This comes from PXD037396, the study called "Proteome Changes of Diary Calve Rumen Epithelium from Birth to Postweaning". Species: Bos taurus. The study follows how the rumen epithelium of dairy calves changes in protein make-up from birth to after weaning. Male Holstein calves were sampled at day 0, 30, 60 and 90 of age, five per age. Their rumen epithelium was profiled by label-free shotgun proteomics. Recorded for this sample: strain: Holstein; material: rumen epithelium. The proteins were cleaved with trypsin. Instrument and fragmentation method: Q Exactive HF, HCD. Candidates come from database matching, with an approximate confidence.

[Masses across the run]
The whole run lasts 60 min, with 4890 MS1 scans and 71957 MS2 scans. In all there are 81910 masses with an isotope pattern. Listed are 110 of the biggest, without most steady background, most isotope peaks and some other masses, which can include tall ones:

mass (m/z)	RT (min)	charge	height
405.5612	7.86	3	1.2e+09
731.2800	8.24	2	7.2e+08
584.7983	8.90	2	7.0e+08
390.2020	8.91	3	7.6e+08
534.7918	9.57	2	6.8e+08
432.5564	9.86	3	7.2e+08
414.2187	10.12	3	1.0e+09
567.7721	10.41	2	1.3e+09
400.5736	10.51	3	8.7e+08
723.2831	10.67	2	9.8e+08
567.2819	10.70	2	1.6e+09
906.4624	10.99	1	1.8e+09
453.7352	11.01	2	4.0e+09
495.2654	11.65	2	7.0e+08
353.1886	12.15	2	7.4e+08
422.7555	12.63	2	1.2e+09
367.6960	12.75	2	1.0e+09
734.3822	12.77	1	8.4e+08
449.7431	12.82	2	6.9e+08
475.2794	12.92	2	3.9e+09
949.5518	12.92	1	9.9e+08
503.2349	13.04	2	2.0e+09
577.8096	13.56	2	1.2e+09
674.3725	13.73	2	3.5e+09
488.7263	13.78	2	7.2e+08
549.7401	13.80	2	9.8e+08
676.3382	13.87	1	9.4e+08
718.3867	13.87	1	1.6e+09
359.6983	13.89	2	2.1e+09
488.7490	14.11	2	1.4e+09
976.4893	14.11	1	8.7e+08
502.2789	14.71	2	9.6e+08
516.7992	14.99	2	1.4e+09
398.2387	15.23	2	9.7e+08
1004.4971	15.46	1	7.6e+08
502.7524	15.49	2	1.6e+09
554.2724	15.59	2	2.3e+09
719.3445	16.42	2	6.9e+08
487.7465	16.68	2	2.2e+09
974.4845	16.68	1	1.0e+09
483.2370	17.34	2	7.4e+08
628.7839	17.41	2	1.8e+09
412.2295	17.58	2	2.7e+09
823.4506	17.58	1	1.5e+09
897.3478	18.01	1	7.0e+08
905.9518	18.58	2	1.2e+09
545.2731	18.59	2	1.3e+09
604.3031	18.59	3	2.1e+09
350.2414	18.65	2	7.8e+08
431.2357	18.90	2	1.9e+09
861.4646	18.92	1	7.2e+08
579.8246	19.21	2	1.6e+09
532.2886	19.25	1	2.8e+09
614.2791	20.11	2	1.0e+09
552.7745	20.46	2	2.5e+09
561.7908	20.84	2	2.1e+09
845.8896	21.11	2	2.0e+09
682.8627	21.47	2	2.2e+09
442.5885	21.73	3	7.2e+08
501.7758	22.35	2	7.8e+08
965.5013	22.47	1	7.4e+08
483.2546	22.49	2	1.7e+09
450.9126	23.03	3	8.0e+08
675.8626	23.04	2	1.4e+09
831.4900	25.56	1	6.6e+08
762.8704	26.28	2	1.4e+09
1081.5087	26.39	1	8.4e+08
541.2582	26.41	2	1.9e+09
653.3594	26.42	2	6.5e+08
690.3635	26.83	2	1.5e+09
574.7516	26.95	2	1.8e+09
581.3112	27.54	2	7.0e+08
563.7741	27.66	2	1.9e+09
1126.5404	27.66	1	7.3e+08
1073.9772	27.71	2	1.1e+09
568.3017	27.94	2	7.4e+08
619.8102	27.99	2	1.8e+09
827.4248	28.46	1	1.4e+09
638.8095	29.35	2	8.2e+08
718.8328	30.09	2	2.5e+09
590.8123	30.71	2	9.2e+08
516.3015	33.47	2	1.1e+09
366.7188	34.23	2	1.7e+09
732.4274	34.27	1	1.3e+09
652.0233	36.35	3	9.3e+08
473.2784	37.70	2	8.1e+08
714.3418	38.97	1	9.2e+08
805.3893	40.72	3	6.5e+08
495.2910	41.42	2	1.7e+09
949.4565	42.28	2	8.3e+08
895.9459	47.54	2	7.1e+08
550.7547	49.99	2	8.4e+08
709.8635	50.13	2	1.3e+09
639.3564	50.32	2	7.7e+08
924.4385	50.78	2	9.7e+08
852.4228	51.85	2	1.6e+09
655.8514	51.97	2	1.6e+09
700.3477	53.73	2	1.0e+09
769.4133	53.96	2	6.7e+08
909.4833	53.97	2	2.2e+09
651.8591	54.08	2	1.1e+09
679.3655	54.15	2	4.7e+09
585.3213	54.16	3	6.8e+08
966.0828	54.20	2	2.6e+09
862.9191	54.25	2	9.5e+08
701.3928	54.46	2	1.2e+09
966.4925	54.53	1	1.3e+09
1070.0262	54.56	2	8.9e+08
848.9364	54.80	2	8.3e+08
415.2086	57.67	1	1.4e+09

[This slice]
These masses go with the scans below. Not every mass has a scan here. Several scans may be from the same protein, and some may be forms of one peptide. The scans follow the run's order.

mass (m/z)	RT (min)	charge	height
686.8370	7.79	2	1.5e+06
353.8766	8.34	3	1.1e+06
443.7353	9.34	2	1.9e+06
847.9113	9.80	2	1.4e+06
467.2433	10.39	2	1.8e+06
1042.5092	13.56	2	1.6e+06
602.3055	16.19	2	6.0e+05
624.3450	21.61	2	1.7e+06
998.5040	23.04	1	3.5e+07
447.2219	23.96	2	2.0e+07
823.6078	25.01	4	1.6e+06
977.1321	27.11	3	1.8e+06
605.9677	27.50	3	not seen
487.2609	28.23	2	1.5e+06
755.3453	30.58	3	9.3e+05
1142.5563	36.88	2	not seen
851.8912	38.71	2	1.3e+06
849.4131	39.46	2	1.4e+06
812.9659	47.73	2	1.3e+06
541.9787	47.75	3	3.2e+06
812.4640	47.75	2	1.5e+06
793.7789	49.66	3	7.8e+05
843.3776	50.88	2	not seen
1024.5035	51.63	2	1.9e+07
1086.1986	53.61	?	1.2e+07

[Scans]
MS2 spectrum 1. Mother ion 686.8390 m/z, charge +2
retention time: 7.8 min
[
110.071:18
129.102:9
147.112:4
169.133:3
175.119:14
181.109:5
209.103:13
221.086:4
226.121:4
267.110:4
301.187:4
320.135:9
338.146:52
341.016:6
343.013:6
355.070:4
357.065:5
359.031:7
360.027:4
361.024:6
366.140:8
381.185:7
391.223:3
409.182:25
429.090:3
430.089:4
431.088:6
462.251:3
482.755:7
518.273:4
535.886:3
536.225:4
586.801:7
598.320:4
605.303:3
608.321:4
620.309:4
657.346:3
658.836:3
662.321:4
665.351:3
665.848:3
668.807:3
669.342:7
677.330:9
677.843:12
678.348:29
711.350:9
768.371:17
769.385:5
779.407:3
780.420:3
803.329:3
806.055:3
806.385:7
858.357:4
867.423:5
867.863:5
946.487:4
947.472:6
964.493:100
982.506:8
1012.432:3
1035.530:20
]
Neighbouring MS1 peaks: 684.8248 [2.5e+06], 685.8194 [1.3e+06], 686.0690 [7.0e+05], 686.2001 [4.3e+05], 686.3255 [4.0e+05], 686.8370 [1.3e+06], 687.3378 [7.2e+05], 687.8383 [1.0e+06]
Best match: AEHAPVGPGGSTHR, 0.90
From: GIT ArfGAP 1 (GIT1, A0A3Q1M7Q3)
Peak assignments:
* 110.071 = imm H
* 175.119 = y1+
* 181.109 = int(HA-CO)
* 209.103 = int(HA)
* 267.110 = int(EH)
* 320.135 = b3-H2O+
* 338.146 = b3+
* 381.185 = a4+
* 409.182 = b4+
* 482.755 = y10++
* 518.273 = y11++
* 586.801 = y12++
* 605.303 = b6+
* 662.321 = b7+
* 711.350 = y7+
* 768.371 = y8+
* 946.487 = y10-H2O+
* 947.472 = y10-NH3+
* 964.493 = y10+
* 1035.530 = y11+

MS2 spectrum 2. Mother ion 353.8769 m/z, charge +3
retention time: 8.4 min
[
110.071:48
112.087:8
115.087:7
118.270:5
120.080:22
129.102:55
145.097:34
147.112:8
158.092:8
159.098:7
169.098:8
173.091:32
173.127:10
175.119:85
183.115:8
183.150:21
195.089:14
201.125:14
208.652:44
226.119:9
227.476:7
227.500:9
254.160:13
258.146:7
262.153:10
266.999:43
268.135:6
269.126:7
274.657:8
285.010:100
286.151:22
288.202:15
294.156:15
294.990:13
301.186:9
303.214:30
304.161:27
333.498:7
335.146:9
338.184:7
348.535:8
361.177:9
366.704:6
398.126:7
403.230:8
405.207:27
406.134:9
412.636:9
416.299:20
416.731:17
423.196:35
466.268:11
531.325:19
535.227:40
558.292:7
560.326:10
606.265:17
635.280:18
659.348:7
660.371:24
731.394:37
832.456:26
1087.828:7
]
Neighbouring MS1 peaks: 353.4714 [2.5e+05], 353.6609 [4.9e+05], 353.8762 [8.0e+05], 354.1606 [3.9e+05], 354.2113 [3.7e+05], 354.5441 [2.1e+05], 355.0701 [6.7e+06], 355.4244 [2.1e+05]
Best match: KVTAEDLKR, 0.99
From: Interleukin-1 receptor accessory protein (IL1RAP, A0A3Q1MKU4)
Peak assignments:
* 112.087 = imm R-NH3
* 158.092 = y1-NH3+
* 175.119 = y1+
* 208.652 = y3++
* 303.214 = y2+
* 416.299 = y3+
* 416.731 = y7++
* 466.268 = y8++
* 531.325 = y4+
* 660.371 = y5+
* 731.394 = y6+
* 832.456 = y7+

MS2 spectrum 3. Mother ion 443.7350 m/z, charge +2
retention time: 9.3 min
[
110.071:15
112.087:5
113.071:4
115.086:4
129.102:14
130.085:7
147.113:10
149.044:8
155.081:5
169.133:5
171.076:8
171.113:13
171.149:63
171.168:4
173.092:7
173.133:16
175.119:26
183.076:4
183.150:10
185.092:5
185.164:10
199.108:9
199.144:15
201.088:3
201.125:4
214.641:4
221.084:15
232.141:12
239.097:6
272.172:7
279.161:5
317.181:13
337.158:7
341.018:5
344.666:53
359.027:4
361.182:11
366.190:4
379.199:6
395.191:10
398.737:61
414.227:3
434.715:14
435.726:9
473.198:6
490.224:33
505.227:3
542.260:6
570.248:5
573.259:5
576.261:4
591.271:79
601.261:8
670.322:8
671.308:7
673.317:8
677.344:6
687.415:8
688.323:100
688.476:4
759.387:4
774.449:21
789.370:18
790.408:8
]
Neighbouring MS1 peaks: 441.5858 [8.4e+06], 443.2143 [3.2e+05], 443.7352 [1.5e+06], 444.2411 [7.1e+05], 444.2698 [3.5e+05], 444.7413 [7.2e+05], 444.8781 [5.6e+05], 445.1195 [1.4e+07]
Best match: VVPTEEGR, 0.99
From: small monomeric GTPase (A0AAA9SGM6)
Peak assignments:
* 112.087 = imm R-NH3
* 171.113 = int(PT-CO)
* 171.149 = a2+
* 175.119 = y1+
* 199.108 = int(PT)
* 199.144 = b2+
* 232.141 = y2+
* 344.666 = y6++
* 361.182 = y3+
* 473.198 = y4-NH3+
* 490.224 = y4+
* 573.259 = y5-H2O+
* 591.271 = y5+
* 670.322 = y6-H2O+
* 671.308 = y6-NH3+
* 688.323 = y6+

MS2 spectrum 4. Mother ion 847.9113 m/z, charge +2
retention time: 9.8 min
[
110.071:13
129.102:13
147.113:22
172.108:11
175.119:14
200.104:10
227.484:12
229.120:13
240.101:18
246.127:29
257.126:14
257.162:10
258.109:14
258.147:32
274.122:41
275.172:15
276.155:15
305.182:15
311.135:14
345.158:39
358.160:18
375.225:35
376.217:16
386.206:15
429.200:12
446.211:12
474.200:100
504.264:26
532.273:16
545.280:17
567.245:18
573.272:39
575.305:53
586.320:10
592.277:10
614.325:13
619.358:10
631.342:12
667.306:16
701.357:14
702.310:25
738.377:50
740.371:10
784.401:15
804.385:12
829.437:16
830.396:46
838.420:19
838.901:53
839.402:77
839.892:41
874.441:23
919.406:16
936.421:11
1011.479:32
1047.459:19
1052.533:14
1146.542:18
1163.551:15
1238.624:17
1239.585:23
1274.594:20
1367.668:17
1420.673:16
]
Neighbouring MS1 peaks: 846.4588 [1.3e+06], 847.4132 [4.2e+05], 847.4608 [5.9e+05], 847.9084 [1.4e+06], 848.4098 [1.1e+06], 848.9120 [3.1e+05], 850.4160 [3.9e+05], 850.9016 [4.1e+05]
Best match: QAQENLHDQVQEQK, 0.99
From: Early endosome antigen 1 (EEA1, A0AAA9T7M1)
Peak assignments:
* 110.071 = imm H
* 129.102 = y1-H2O+
* 147.113 = y1+
* 172.108 = a2+
* 200.104 = b2+
* 240.101 = int(QE-H2O)
* 257.162 = y2-H2O+
* 258.109 = int(QE)
* 258.147 = y2-NH3+
* 275.172 = y2+
* 311.135 = b3-NH3+
* 386.206 = y3-H2O+
* 429.200 = y7-NH3++
* 532.273 = y4+
* 573.272 = b10-H2O++
* 614.325 = y5-NH3+
* 631.342 = y5+
* 667.306 = b6-NH3+
* 702.310 = b12-NH3++
* 838.901 = precursor-H2O++
* 839.402 = precursor-NH3++
* 874.441 = y7+
* 919.406 = b8-NH3+
* 936.421 = b8+
* 1011.479 = y8+
* 1047.459 = b9-NH3+
* 1163.551 = b10+
* 1238.624 = y10+
* 1274.594 = b11-NH3+
* 1367.668 = y11+
* 1420.673 = b12+

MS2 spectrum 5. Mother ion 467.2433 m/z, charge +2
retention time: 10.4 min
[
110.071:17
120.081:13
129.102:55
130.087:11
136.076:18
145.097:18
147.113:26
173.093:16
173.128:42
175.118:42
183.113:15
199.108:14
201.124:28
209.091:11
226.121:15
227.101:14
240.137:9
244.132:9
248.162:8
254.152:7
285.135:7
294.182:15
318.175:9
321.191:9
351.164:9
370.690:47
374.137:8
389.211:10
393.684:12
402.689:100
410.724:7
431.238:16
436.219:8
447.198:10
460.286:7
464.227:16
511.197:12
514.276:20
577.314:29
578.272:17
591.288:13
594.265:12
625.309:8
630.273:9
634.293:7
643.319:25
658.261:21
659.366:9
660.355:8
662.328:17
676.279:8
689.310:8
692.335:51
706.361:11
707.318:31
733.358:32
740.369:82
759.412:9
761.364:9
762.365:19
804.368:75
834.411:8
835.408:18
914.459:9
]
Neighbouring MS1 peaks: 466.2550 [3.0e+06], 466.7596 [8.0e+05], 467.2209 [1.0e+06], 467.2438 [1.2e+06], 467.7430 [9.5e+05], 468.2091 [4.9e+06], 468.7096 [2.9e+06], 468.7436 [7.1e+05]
Best match: VTAAAMAGNK, 0.99
From: Nucleoprotein TPR (TPR, A0AAA9T4R9)
Peak assignments:
* 129.102 = y1-H2O+
* 130.087 = y1-NH3+
* 147.113 = y1+
* 173.128 = a2+
* 183.113 = b2-H2O+
* 201.124 = b2+
* 244.132 = y2-NH3+
* 254.152 = b3-H2O+
* 318.175 = y3+
* 389.211 = y4+
* 591.288 = y6+
* 662.328 = y7+
* 733.358 = y8+
* 834.411 = y9+

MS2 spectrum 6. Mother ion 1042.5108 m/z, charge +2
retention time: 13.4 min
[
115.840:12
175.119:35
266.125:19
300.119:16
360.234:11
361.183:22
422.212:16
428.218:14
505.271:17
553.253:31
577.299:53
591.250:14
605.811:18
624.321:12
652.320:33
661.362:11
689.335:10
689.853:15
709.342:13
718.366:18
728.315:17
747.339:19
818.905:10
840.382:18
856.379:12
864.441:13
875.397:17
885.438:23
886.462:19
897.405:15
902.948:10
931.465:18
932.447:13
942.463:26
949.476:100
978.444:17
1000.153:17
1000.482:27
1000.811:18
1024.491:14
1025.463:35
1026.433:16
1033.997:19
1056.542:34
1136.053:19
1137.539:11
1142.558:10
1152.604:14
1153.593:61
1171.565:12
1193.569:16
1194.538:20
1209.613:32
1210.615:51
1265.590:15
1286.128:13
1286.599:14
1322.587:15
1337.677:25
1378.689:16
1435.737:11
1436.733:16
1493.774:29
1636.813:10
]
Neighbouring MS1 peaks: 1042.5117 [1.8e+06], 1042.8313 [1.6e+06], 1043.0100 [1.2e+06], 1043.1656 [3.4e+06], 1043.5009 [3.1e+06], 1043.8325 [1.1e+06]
Best match: GEP(+15.99)GPHGVQGPIGPP(+15.99)GEEGKR, 0.70
From: Collagen type V alpha 2 chain (COL5A2, F1N2Y2), if the peptide is right
Peak assignments:
* 175.119 = y1+
* 300.119 = b3+
* 360.234 = y3+
* 422.212 = int(HGVQ)
* 591.250 = b6+
* 747.339 = b8+
* 864.441 = y17++
* 875.397 = b9+
* 885.438 = y8+
* 942.463 = y9+
* 949.476 = y19++
* 1033.997 = precursor-NH3++
* 1142.558 = b12+
* 1152.604 = y11+
* 1209.613 = y12+
* 1337.677 = y13+
* 1436.733 = y14+
* 1493.774 = y15+

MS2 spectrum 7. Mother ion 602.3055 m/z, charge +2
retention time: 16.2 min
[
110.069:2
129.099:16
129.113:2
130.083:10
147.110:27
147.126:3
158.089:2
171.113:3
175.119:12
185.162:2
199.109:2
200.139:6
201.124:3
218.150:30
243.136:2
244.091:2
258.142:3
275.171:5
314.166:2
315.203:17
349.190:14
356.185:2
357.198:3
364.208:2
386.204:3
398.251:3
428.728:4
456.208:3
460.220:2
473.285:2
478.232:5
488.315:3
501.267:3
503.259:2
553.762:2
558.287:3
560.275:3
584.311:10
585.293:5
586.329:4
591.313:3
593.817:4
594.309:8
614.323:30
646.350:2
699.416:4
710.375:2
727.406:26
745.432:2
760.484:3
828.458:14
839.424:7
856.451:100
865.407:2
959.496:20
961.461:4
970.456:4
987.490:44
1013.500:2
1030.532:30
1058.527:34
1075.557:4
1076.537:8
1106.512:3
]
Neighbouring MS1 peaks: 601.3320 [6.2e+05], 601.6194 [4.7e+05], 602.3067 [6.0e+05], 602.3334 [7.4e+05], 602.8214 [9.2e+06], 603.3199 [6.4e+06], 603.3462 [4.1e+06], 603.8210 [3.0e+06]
Best match: not identified

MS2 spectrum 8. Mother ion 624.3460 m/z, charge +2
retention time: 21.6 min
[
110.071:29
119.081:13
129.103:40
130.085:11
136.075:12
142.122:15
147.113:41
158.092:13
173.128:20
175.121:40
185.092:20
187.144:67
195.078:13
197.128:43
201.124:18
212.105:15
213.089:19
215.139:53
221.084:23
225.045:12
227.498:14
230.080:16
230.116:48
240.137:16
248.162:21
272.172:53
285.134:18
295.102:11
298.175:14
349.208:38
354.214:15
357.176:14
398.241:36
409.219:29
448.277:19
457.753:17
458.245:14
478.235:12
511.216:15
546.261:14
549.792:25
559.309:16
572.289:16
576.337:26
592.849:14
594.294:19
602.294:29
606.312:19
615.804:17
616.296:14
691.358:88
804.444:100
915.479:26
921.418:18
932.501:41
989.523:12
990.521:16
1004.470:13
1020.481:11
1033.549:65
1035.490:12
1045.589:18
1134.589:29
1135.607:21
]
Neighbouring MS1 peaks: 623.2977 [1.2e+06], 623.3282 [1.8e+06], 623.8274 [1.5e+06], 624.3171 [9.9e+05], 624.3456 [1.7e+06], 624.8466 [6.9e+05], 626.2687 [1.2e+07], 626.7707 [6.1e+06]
Best match: ITTQLDQVTTK, 0.99
From: Early endosome antigen 1 (EEA1, A0AAA9T7M1)
Peak assignments:
* 129.103 = y1-H2O+
* 130.085 = y1-NH3+
* 147.113 = y1+
* 173.128 = int(VT-CO)
* 187.144 = a2+
* 197.128 = b2-H2O+
* 201.124 = int(VT)
* 215.139 = b2+
* 248.162 = y2+
* 298.175 = b3-H2O+
* 349.208 = y3+
* 357.176 = int(QLD)
* 448.277 = y4+
* 457.753 = y8-H2O++
* 458.245 = y8-NH3++
* 559.309 = y5-NH3+
* 576.337 = y5+
* 691.358 = y6+
* 804.444 = y7+
* 915.479 = y8-NH3+
* 932.501 = y8+
* 1033.549 = y9+
* 1134.589 = y10+

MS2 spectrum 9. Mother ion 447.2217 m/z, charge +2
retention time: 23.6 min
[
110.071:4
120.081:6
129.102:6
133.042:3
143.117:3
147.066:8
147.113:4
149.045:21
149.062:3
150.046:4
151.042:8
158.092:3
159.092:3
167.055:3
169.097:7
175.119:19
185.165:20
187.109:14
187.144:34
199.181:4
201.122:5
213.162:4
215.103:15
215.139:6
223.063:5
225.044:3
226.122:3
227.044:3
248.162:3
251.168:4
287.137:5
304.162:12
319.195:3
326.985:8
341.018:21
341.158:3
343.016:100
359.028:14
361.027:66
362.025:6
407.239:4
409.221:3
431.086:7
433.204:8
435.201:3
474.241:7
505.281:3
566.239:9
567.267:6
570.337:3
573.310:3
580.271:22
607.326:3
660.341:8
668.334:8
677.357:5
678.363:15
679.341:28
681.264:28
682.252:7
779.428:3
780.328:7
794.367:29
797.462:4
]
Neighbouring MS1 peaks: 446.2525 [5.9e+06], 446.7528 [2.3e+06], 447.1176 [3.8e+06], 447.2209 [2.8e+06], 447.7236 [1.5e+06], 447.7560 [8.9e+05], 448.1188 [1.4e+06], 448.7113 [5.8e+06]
Best match: VDVFEER, 0.99
From: Thiopurine S-methyltransferase (TPMT, Q17QQ2)
Peak assignments:
* 120.081 = imm F
* 158.092 = y1-NH3+
* 175.119 = y1+
* 187.109 = a2+
* 215.103 = b2+
* 287.137 = y2-NH3+
* 304.162 = y2+
* 433.204 = y3+
* 580.271 = y4+
* 679.341 = y5+
* 794.367 = y6+

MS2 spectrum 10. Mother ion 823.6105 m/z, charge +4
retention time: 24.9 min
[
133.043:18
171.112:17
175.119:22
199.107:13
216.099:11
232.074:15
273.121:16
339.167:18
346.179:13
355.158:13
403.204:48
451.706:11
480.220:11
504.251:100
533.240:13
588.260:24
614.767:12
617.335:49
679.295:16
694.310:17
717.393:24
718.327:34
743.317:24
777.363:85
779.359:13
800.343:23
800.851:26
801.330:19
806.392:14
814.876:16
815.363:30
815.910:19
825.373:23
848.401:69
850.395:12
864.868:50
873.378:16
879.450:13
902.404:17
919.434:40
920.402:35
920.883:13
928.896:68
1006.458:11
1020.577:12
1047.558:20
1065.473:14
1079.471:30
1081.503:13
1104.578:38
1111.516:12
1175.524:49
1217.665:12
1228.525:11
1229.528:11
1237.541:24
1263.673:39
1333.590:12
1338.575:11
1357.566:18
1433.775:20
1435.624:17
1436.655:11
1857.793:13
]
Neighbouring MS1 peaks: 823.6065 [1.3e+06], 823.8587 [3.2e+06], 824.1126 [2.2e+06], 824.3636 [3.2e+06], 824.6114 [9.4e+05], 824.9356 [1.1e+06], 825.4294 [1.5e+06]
Best match: AAEAHVDAHYYEQNEQPTGTC(+57.02)AAC(+57.02)ITGGNR, 0.99
From: Adenosine kinase (ADK, A0AAA9RZ79)
Peak assignments:
* 133.043 = imm C(cam)
* 171.112 = int(PT-CO)
* 175.119 = y1+
* 199.107 = int(PT)
* 216.099 = int(TGG)
* 232.074 = int(C(+57.02)A)
* 346.179 = y3+
* 355.158 = int(EQP)
* 403.204 = y4+
* 451.706 = b9++
* 480.220 = b5+
* 504.251 = y5+
* 533.240 = b10++
* 614.767 = b11++
* 617.335 = y6+
* 679.295 = b12++
* 694.310 = b7+
* 718.327 = y14++
* 743.317 = b13++
* 777.363 = y7+
* 800.343 = b14++
* 800.851 = b14++ iso1
* 848.401 = y8+
* 864.868 = b15++
* 902.404 = b9+
* 919.434 = y9+
* 928.896 = b16++
* 1065.473 = b10+
* 1079.471 = y10+
* 1228.525 = b11+
* 1229.528 = b11+ iso1
* 1237.541 = y12+
* 1338.575 = y13+
* 1357.566 = b12+
* 1435.624 = y14+

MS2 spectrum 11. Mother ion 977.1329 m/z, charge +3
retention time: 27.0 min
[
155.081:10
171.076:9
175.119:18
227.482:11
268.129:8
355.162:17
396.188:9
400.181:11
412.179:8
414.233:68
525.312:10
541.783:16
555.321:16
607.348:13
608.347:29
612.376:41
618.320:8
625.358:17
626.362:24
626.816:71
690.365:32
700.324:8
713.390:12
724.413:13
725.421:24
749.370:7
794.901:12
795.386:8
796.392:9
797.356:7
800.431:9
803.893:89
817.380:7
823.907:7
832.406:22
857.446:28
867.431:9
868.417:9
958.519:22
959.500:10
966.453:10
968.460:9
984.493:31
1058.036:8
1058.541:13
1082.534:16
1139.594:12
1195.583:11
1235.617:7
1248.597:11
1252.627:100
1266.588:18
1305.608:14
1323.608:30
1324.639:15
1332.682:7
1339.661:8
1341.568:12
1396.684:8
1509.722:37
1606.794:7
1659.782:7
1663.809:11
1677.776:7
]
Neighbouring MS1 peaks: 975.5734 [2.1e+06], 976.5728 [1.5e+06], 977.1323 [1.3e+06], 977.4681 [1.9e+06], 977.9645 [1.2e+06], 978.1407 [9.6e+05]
Best match: GPTGSP(+15.99)GTSGPP(+15.99)GLAGPP(+15.99)GSP(+15.99)GPQGSTGP(+15.99)PGIR, 0.35; else GPTGSP(+15.99)GTSGP(+15.99)PGLAGPP(+15.99)GSP(+15.99)GPQGSTGPP(+15.99)GIR, 0.35
From: Collagen type V alpha 2 chain (COL5A2, F1N2Y2), if the peptide is right
Peak assignments (top candidate):
* 155.081 = b2+
* 171.076 = int(P(+15.99)G)
* 175.119 = y1+
* 268.129 = int(GPP(+15.99))
* 355.162 = int(SGPP(+15.99))
* 396.188 = int(P(+15.99)GPQ)
* 400.181 = b5+
* 541.783 = y11++
* 555.321 = y5+
* 626.816 = y13++
* 713.390 = y7+
* 794.901 = y17-H2O++
* 795.386 = y17-NH3++
* 797.356 = b10-H2O+
* 800.431 = y8+
* 803.893 = y17++
* 823.907 = y18-NH3++
* 832.406 = y18++
* 857.446 = y9+
* 1058.036 = y23++
* 1058.541 = y23++ iso1
* 1139.594 = y12+
* 1235.617 = y13-NH3+
* 1248.597 = b15-H2O+
* 1252.627 = y13+
* 1266.588 = b15+
* 1305.608 = b16-H2O+
* 1323.608 = b16+
* 1339.661 = y14+
* 1396.684 = y15+
* 1509.722 = y16+
* 1606.794 = y17+
* 1659.782 = b20-H2O+
* 1663.809 = y18+
* 1677.776 = b20+

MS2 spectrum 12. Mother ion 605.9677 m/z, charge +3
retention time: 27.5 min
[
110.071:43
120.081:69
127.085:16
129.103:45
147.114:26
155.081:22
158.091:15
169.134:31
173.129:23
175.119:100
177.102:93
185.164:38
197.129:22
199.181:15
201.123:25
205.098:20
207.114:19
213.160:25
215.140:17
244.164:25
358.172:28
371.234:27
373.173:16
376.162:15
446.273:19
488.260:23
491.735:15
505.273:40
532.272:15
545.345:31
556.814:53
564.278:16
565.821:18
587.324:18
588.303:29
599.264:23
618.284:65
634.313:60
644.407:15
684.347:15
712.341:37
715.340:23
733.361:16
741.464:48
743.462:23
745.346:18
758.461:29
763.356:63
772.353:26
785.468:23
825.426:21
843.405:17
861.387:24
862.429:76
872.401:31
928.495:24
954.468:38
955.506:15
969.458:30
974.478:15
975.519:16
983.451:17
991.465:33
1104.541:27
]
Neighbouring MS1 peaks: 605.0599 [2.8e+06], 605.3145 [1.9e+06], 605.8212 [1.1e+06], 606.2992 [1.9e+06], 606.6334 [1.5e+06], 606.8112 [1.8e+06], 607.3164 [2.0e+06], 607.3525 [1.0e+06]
Best match: GFQEHIIEVEESKDR, 0.99
From: Nucleoprotein TPR (TPR, A0AAA9T4R9)
Peak assignments:
* 110.071 = imm H
* 120.081 = imm F
* 158.091 = y1-NH3+
* 175.119 = y1+
* 177.102 = a2+
* 205.098 = b2+
* 373.173 = y6-H2O++
* 505.273 = y4+
* 599.264 = b5+
* 634.313 = y5+
* 684.347 = a6+
* 712.341 = b6+
* 733.361 = y12-H2O++
* 745.346 = y6-H2O+
* 763.356 = y6+
* 825.426 = b7+
* 862.429 = y7+
* 954.468 = b8+
* 991.465 = y8+
* 1104.541 = y9+

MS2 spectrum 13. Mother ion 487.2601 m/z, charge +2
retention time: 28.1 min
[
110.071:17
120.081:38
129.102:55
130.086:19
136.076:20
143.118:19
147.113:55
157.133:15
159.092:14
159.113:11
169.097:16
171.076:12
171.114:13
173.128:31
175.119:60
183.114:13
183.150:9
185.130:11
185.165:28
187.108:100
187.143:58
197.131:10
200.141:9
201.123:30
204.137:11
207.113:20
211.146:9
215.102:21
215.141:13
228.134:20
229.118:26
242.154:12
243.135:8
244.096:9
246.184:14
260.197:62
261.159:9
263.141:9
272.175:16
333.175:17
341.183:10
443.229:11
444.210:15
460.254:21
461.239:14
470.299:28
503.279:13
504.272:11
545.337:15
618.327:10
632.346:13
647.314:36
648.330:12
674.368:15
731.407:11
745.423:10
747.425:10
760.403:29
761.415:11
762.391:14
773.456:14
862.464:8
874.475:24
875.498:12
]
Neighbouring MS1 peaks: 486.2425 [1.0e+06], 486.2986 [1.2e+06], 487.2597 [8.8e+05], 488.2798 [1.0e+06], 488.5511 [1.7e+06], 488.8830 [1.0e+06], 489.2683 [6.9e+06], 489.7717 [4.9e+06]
Best match: no reliable match

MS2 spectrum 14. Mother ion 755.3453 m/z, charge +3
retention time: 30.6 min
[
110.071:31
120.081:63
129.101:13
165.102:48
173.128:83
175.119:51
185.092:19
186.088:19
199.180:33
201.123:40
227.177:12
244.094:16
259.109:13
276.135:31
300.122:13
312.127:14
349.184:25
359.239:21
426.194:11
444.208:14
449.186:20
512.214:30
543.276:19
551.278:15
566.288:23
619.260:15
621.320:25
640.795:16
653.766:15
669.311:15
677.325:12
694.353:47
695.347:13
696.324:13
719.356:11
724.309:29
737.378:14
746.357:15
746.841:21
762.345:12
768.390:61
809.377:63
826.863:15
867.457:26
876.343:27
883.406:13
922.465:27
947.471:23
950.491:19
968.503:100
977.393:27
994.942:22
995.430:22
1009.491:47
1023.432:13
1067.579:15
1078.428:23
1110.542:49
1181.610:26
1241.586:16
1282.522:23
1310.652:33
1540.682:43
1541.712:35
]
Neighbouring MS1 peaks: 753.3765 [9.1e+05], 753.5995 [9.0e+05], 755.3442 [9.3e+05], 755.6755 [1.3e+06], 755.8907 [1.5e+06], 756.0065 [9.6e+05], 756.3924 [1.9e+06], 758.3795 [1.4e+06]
Best match: FQSSHHPSDMTSLDQYVER, 0.90
From: Endoplasmin (HSP90B1, Q95M18)
Peak assignments:
* 110.071 = imm H
* 120.081 = imm F
* 175.119 = y1+
* 259.109 = b2-NH3+
* 276.135 = b2+
* 312.127 = int(SSH)
* 444.208 = int(SLDQ)
* 449.186 = int(SSHH)
* 512.214 = b9++
* 566.288 = y4+
* 619.260 = b11-H2O++
* 677.325 = y5-NH3+
* 694.353 = y5+
* 696.324 = a6+
* 724.309 = b6+
* 762.345 = y13-NH3++
* 809.377 = y6+
* 922.465 = y7+
* 994.942 = y17++
* 995.430 = a9+
* 1009.491 = y8+
* 1023.432 = b9+
* 1110.542 = y9+
* 1241.586 = y10+
* 1540.682 = y13+

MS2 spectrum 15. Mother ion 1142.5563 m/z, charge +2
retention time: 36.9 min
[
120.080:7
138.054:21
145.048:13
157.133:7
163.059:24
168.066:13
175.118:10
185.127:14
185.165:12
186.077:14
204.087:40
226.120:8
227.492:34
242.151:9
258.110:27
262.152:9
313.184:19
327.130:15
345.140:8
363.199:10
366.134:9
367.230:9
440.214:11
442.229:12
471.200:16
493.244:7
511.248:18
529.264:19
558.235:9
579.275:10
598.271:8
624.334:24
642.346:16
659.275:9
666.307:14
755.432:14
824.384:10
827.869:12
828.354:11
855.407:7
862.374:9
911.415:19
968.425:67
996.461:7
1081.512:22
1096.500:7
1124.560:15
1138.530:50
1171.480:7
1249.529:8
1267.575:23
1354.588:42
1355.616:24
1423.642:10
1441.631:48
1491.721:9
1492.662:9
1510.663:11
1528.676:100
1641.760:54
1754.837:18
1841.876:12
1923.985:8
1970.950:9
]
Best match: AIQESLLSSSEGLGSGTSSETSR at M+1, 0.99
From: Ankyrin repeat domain 13A (ANKRD13A, F1N545)
Peak assignments:
* 157.133 = a2+
* 175.118 = y1+
* 185.127 = b2+
* 242.151 = int(IQ)
* 258.110 = int(QE)
* 262.152 = y2+
* 313.184 = b3+
* 327.130 = int(QES-H2O)
* 345.140 = int(QES)
* 363.199 = y3+
* 442.229 = b4+
* 511.248 = b5-H2O+
* 529.264 = b5+
* 579.275 = y5+
* 624.334 = b6-H2O+
* 642.346 = b6+
* 666.307 = y6+
* 755.432 = b7+
* 824.384 = y8+
* 911.415 = y9+
* 968.425 = y10+
* 1081.512 = y11+
* 1138.530 = y12+
* 1267.575 = y13+
* 1354.588 = y14+
* 1423.642 = y15-H2O+
* 1441.631 = y15+
* 1510.663 = y16-H2O+
* 1528.676 = y16+
* 1641.760 = y17+
* 1754.837 = y18+
* 1841.876 = y19+

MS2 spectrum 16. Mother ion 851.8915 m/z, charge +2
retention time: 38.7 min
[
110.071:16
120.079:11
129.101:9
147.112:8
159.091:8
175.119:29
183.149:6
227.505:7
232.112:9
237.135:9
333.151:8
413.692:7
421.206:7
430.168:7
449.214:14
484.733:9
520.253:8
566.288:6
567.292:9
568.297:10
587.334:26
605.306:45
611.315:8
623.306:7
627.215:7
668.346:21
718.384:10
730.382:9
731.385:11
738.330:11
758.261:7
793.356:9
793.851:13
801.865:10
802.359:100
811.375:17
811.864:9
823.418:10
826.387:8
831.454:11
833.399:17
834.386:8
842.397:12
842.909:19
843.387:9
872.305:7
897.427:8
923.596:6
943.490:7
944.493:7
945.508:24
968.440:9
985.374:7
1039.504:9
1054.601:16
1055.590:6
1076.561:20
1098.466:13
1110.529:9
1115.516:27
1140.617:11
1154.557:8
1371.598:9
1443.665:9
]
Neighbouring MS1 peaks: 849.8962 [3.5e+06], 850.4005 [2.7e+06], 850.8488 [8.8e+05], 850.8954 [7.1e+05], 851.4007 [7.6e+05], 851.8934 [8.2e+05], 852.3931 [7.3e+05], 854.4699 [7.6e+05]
Best match: C(+57.02)VDDHMNLIPTMTR, 0.99
From: Protein FAM136A (FAM136A, Q2HJI3)
Peak assignments:
* 110.071 = imm H
* 175.119 = y1+
* 232.112 = a2+
* 605.306 = y5+
* 627.215 = b5+
* 718.384 = y6+
* 758.261 = b6+
* 843.387 = precursor-NH3++
* 872.305 = b7+
* 945.508 = y8+
* 985.374 = b8+
* 1076.561 = y9+
* 1098.466 = b9+
* 1443.665 = y12+

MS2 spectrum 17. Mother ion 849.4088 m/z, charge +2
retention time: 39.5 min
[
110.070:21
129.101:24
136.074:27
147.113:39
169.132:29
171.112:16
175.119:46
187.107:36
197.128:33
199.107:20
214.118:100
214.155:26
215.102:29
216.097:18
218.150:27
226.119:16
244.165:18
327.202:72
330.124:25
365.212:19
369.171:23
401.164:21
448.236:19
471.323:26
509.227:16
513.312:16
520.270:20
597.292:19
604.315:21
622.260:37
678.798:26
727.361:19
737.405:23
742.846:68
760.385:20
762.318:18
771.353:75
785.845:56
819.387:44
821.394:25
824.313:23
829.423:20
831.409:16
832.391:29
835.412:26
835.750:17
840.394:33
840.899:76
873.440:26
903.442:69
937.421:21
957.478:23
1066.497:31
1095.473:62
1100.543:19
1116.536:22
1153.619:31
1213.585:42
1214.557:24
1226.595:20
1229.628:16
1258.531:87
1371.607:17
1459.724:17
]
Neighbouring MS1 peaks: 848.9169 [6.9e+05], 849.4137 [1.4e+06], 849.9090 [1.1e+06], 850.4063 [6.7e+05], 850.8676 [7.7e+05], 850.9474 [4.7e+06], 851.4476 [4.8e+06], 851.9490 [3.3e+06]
Best match: VNLIYGTISDGC(+57.02)TER, 0.99
From: MOB kinase activator 3A (MOB3A, Q58D63)
Peak assignments:
* 136.074 = imm Y
* 175.119 = y1+
* 214.118 = b2+
* 327.202 = b3+
* 622.260 = y5+
* 742.846 = y13++
* 824.313 = y7+
* 840.394 = precursor-H2O++
* 840.899 = precursor-NH3++
* 1095.473 = y10+
* 1258.531 = y11+
* 1371.607 = y12+

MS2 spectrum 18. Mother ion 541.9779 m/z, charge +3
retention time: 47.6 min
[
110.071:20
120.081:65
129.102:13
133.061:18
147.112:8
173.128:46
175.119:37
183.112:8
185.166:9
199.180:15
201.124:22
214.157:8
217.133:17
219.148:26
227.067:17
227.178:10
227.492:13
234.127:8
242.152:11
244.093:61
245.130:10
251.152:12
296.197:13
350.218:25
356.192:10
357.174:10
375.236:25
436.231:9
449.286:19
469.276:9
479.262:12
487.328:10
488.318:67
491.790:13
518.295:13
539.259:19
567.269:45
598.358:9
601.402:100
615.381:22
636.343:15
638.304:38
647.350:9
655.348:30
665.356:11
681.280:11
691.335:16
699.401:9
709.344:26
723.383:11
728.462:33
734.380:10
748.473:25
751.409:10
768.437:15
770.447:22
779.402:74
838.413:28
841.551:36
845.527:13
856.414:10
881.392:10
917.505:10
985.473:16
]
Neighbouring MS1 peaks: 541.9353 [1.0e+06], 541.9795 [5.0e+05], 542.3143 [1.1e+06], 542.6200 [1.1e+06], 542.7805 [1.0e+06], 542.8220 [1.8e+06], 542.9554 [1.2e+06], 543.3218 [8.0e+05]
Best match: VLHVSENPFLLTVR, 0.99
From: Leucine-rich repeat-containing protein 47 (LRRC47, A6QR01)
Peak assignments:
* 110.071 = imm H
* 120.081 = imm F
* 175.119 = y1+
* 185.166 = a2+
* 350.218 = b3+
* 375.236 = y3+
* 449.286 = b4+
* 488.318 = y4+
* 601.402 = y5+
* 647.350 = b6-H2O+
* 665.356 = b6+
* 748.473 = y6+
* 751.409 = a7+
* 779.402 = b7+
* 845.527 = y7+

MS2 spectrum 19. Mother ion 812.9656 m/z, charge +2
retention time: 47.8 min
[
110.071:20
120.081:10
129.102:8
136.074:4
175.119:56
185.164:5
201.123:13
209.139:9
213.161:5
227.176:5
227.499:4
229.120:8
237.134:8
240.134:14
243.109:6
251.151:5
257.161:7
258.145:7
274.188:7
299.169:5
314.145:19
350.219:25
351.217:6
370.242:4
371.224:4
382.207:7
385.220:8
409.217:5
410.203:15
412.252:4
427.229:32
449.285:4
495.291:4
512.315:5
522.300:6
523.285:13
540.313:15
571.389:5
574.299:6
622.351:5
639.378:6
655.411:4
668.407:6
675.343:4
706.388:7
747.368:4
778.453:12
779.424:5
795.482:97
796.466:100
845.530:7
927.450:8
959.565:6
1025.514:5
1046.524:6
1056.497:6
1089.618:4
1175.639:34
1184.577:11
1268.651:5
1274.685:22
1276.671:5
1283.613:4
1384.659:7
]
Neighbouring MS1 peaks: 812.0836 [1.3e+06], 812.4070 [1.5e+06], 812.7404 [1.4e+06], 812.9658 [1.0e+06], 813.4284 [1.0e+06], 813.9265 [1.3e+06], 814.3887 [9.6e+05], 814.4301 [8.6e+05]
Best match: VLHVSENPFLLTVR at M+1, 0.99
From: Leucine-rich repeat-containing protein 47 (LRRC47, A6QR01)
Peak assignments:
* 110.071 = imm H
* 120.081 = imm F
* 175.119 = y1+
* 185.164 = a2+
* 213.161 = b2+
* 257.161 = y2-NH3+
* 274.188 = y2+
* 350.219 = b3+
* 449.285 = b4+
* 706.388 = y12++
* 845.530 = y7+
* 959.565 = y8+
* 1175.639 = y10+

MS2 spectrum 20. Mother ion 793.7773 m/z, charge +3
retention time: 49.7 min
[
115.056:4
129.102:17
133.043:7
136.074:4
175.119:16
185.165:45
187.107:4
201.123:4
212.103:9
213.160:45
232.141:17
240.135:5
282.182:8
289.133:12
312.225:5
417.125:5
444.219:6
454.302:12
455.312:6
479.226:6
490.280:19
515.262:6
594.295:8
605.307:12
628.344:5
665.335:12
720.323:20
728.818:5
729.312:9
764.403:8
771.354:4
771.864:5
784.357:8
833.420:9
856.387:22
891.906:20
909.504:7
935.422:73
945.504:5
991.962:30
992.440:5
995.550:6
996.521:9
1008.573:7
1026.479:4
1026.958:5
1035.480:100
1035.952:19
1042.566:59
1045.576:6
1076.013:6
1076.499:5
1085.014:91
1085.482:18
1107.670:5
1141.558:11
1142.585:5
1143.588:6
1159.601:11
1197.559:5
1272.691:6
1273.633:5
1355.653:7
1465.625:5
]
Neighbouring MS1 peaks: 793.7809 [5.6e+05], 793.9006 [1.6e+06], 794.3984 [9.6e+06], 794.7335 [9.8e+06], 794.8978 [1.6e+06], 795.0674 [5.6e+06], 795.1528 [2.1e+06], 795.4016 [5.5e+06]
Best match: RPVPLC(+57.02)SVVVINSQLDKLEGR, 0.90
From: Acyl-coenzyme A thioesterase THEM4 (THEM4, A1A4L1)
Peak assignments:
* 133.043 = imm C(cam)
* 175.119 = y1+
* 232.141 = y2+
* 282.182 = b5++
* 628.344 = y11-NH3++
* 909.504 = b8+
* 1008.573 = b9+
* 1045.576 = y9+
* 1142.585 = y10-NH3+
* 1143.588 = y10-NH3+ iso1
* 1159.601 = y10+
* 1272.691 = y11+
Looks chimeric with: VLVSLSAGGRDESNYLDDALMR/3 at m/z 794.39, with b2+ 213.160, y4+ 490.280, y5+ 605.307, y7+ 833.420, y10+ 1197.559

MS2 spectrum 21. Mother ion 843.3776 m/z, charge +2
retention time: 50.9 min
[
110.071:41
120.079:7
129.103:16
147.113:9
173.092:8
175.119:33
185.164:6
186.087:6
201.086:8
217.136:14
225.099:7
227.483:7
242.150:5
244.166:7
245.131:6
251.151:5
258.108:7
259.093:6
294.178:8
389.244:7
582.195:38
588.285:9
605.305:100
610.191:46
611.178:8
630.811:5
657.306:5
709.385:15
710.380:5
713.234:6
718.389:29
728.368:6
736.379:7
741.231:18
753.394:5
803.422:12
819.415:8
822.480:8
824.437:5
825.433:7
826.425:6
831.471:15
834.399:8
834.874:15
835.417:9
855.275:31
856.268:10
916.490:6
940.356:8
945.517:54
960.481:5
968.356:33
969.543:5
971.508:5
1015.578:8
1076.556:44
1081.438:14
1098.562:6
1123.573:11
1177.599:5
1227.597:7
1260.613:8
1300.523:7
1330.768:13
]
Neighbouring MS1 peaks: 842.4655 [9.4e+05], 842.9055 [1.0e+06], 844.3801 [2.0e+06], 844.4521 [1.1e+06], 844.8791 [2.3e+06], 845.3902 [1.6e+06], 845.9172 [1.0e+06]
Best match: C(+39.99)VDDHMNLIPTMTR, 0.35
From: Protein FAM136A (FAM136A, Q2HJI3), if the peptide is right
Peak assignments:
* 110.071 = imm H
* 175.119 = y1+
* 582.195 = a5+
* 588.285 = y5-NH3+
* 605.305 = y5+
* 610.191 = b5+
* 713.234 = a6+
* 718.389 = y6+
* 741.231 = b6+
* 831.471 = y7+
* 855.275 = b7+
* 940.356 = a8+
* 945.517 = y8+
* 968.356 = b8+
* 1076.556 = y9+
* 1081.438 = b9+

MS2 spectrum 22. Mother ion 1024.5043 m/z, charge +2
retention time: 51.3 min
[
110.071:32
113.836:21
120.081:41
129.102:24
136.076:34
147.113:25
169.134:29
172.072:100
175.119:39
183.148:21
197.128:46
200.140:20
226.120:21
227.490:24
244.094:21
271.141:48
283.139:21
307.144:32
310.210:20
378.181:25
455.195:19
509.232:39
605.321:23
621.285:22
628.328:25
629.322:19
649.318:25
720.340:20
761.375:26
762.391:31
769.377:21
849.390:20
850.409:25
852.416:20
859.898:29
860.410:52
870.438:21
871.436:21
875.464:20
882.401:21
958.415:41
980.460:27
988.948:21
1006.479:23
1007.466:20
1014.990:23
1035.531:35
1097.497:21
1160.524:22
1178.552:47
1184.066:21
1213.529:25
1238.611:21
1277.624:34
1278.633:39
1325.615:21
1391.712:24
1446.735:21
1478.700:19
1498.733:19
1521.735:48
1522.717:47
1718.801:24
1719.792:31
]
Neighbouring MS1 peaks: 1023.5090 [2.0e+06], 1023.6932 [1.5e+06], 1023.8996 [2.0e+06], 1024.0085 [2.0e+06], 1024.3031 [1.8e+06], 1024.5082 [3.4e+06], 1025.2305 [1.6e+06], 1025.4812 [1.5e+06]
Best match: no reliable match

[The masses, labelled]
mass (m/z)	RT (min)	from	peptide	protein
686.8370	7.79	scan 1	AEHAPVGPGGSTHR	GIT1
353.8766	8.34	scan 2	KVTAEDLKR	IL1RAP
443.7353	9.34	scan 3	VVPTEEGR	small monomeric GTPase (A0AAA9SGM6)
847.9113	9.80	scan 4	QAQENLHDQVQEQK	EEA1
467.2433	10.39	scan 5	VTAAAMAGNK	TPR
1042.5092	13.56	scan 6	GEP(+15.99)GPHGVQGPIGPP(+15.99)GEEGKR (uncertain)	COL5A2, if the peptide is right
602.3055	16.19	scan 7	unknown	-
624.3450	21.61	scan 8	ITTQLDQVTTK	EEA1
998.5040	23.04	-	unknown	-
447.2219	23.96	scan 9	VDVFEER	TPMT
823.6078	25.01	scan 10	AAEAHVDAHYYEQNEQPTGTC(+57.02)AAC(+57.02)ITGGNR	ADK
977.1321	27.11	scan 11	GPTGSP(+15.99)GTSGPP(+15.99)GLAGPP(+15.99)GSP(+15.99)GPQGSTGP(+15.99)PGIR (only a guess)	COL5A2, if the peptide is right
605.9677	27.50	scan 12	GFQEHIIEVEESKDR	TPR
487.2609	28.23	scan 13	unknown	-
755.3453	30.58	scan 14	FQSSHHPSDMTSLDQYVER	HSP90B1
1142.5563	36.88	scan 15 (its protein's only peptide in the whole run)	AIQESLLSSSEGLGSGTSSETSR at M+1	ANKRD13A (rests on one peptide)
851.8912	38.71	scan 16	C(+57.02)VDDHMNLIPTMTR	FAM136A
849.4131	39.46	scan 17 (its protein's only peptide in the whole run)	VNLIYGTISDGC(+57.02)TER	MOB3A (rests on one peptide)
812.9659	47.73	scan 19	VLHVSENPFLLTVR at M+1	LRRC47
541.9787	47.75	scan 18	VLHVSENPFLLTVR	LRRC47
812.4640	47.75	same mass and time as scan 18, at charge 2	VLHVSENPFLLTVR	LRRC47
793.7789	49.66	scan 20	RPVPLC(+57.02)SVVVINSQLDKLEGR	THEM4
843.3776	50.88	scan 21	C(+39.99)VDDHMNLIPTMTR (only a guess)	FAM136A, if the peptide is right
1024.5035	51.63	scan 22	unknown	-
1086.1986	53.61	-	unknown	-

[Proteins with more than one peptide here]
- Scans 4 and 8: 2 peptides of Early endosome antigen 1 (EEA1, A0AAA9T7M1). These scans cover residues 648-661 and 741-751 of its 1466 residues.
- Scans 5 and 12: 2 peptides of Nucleoprotein TPR (TPR, A0AAA9T4R9). These scans cover residues 399-413 and 1755-1764 of its 2436 residues.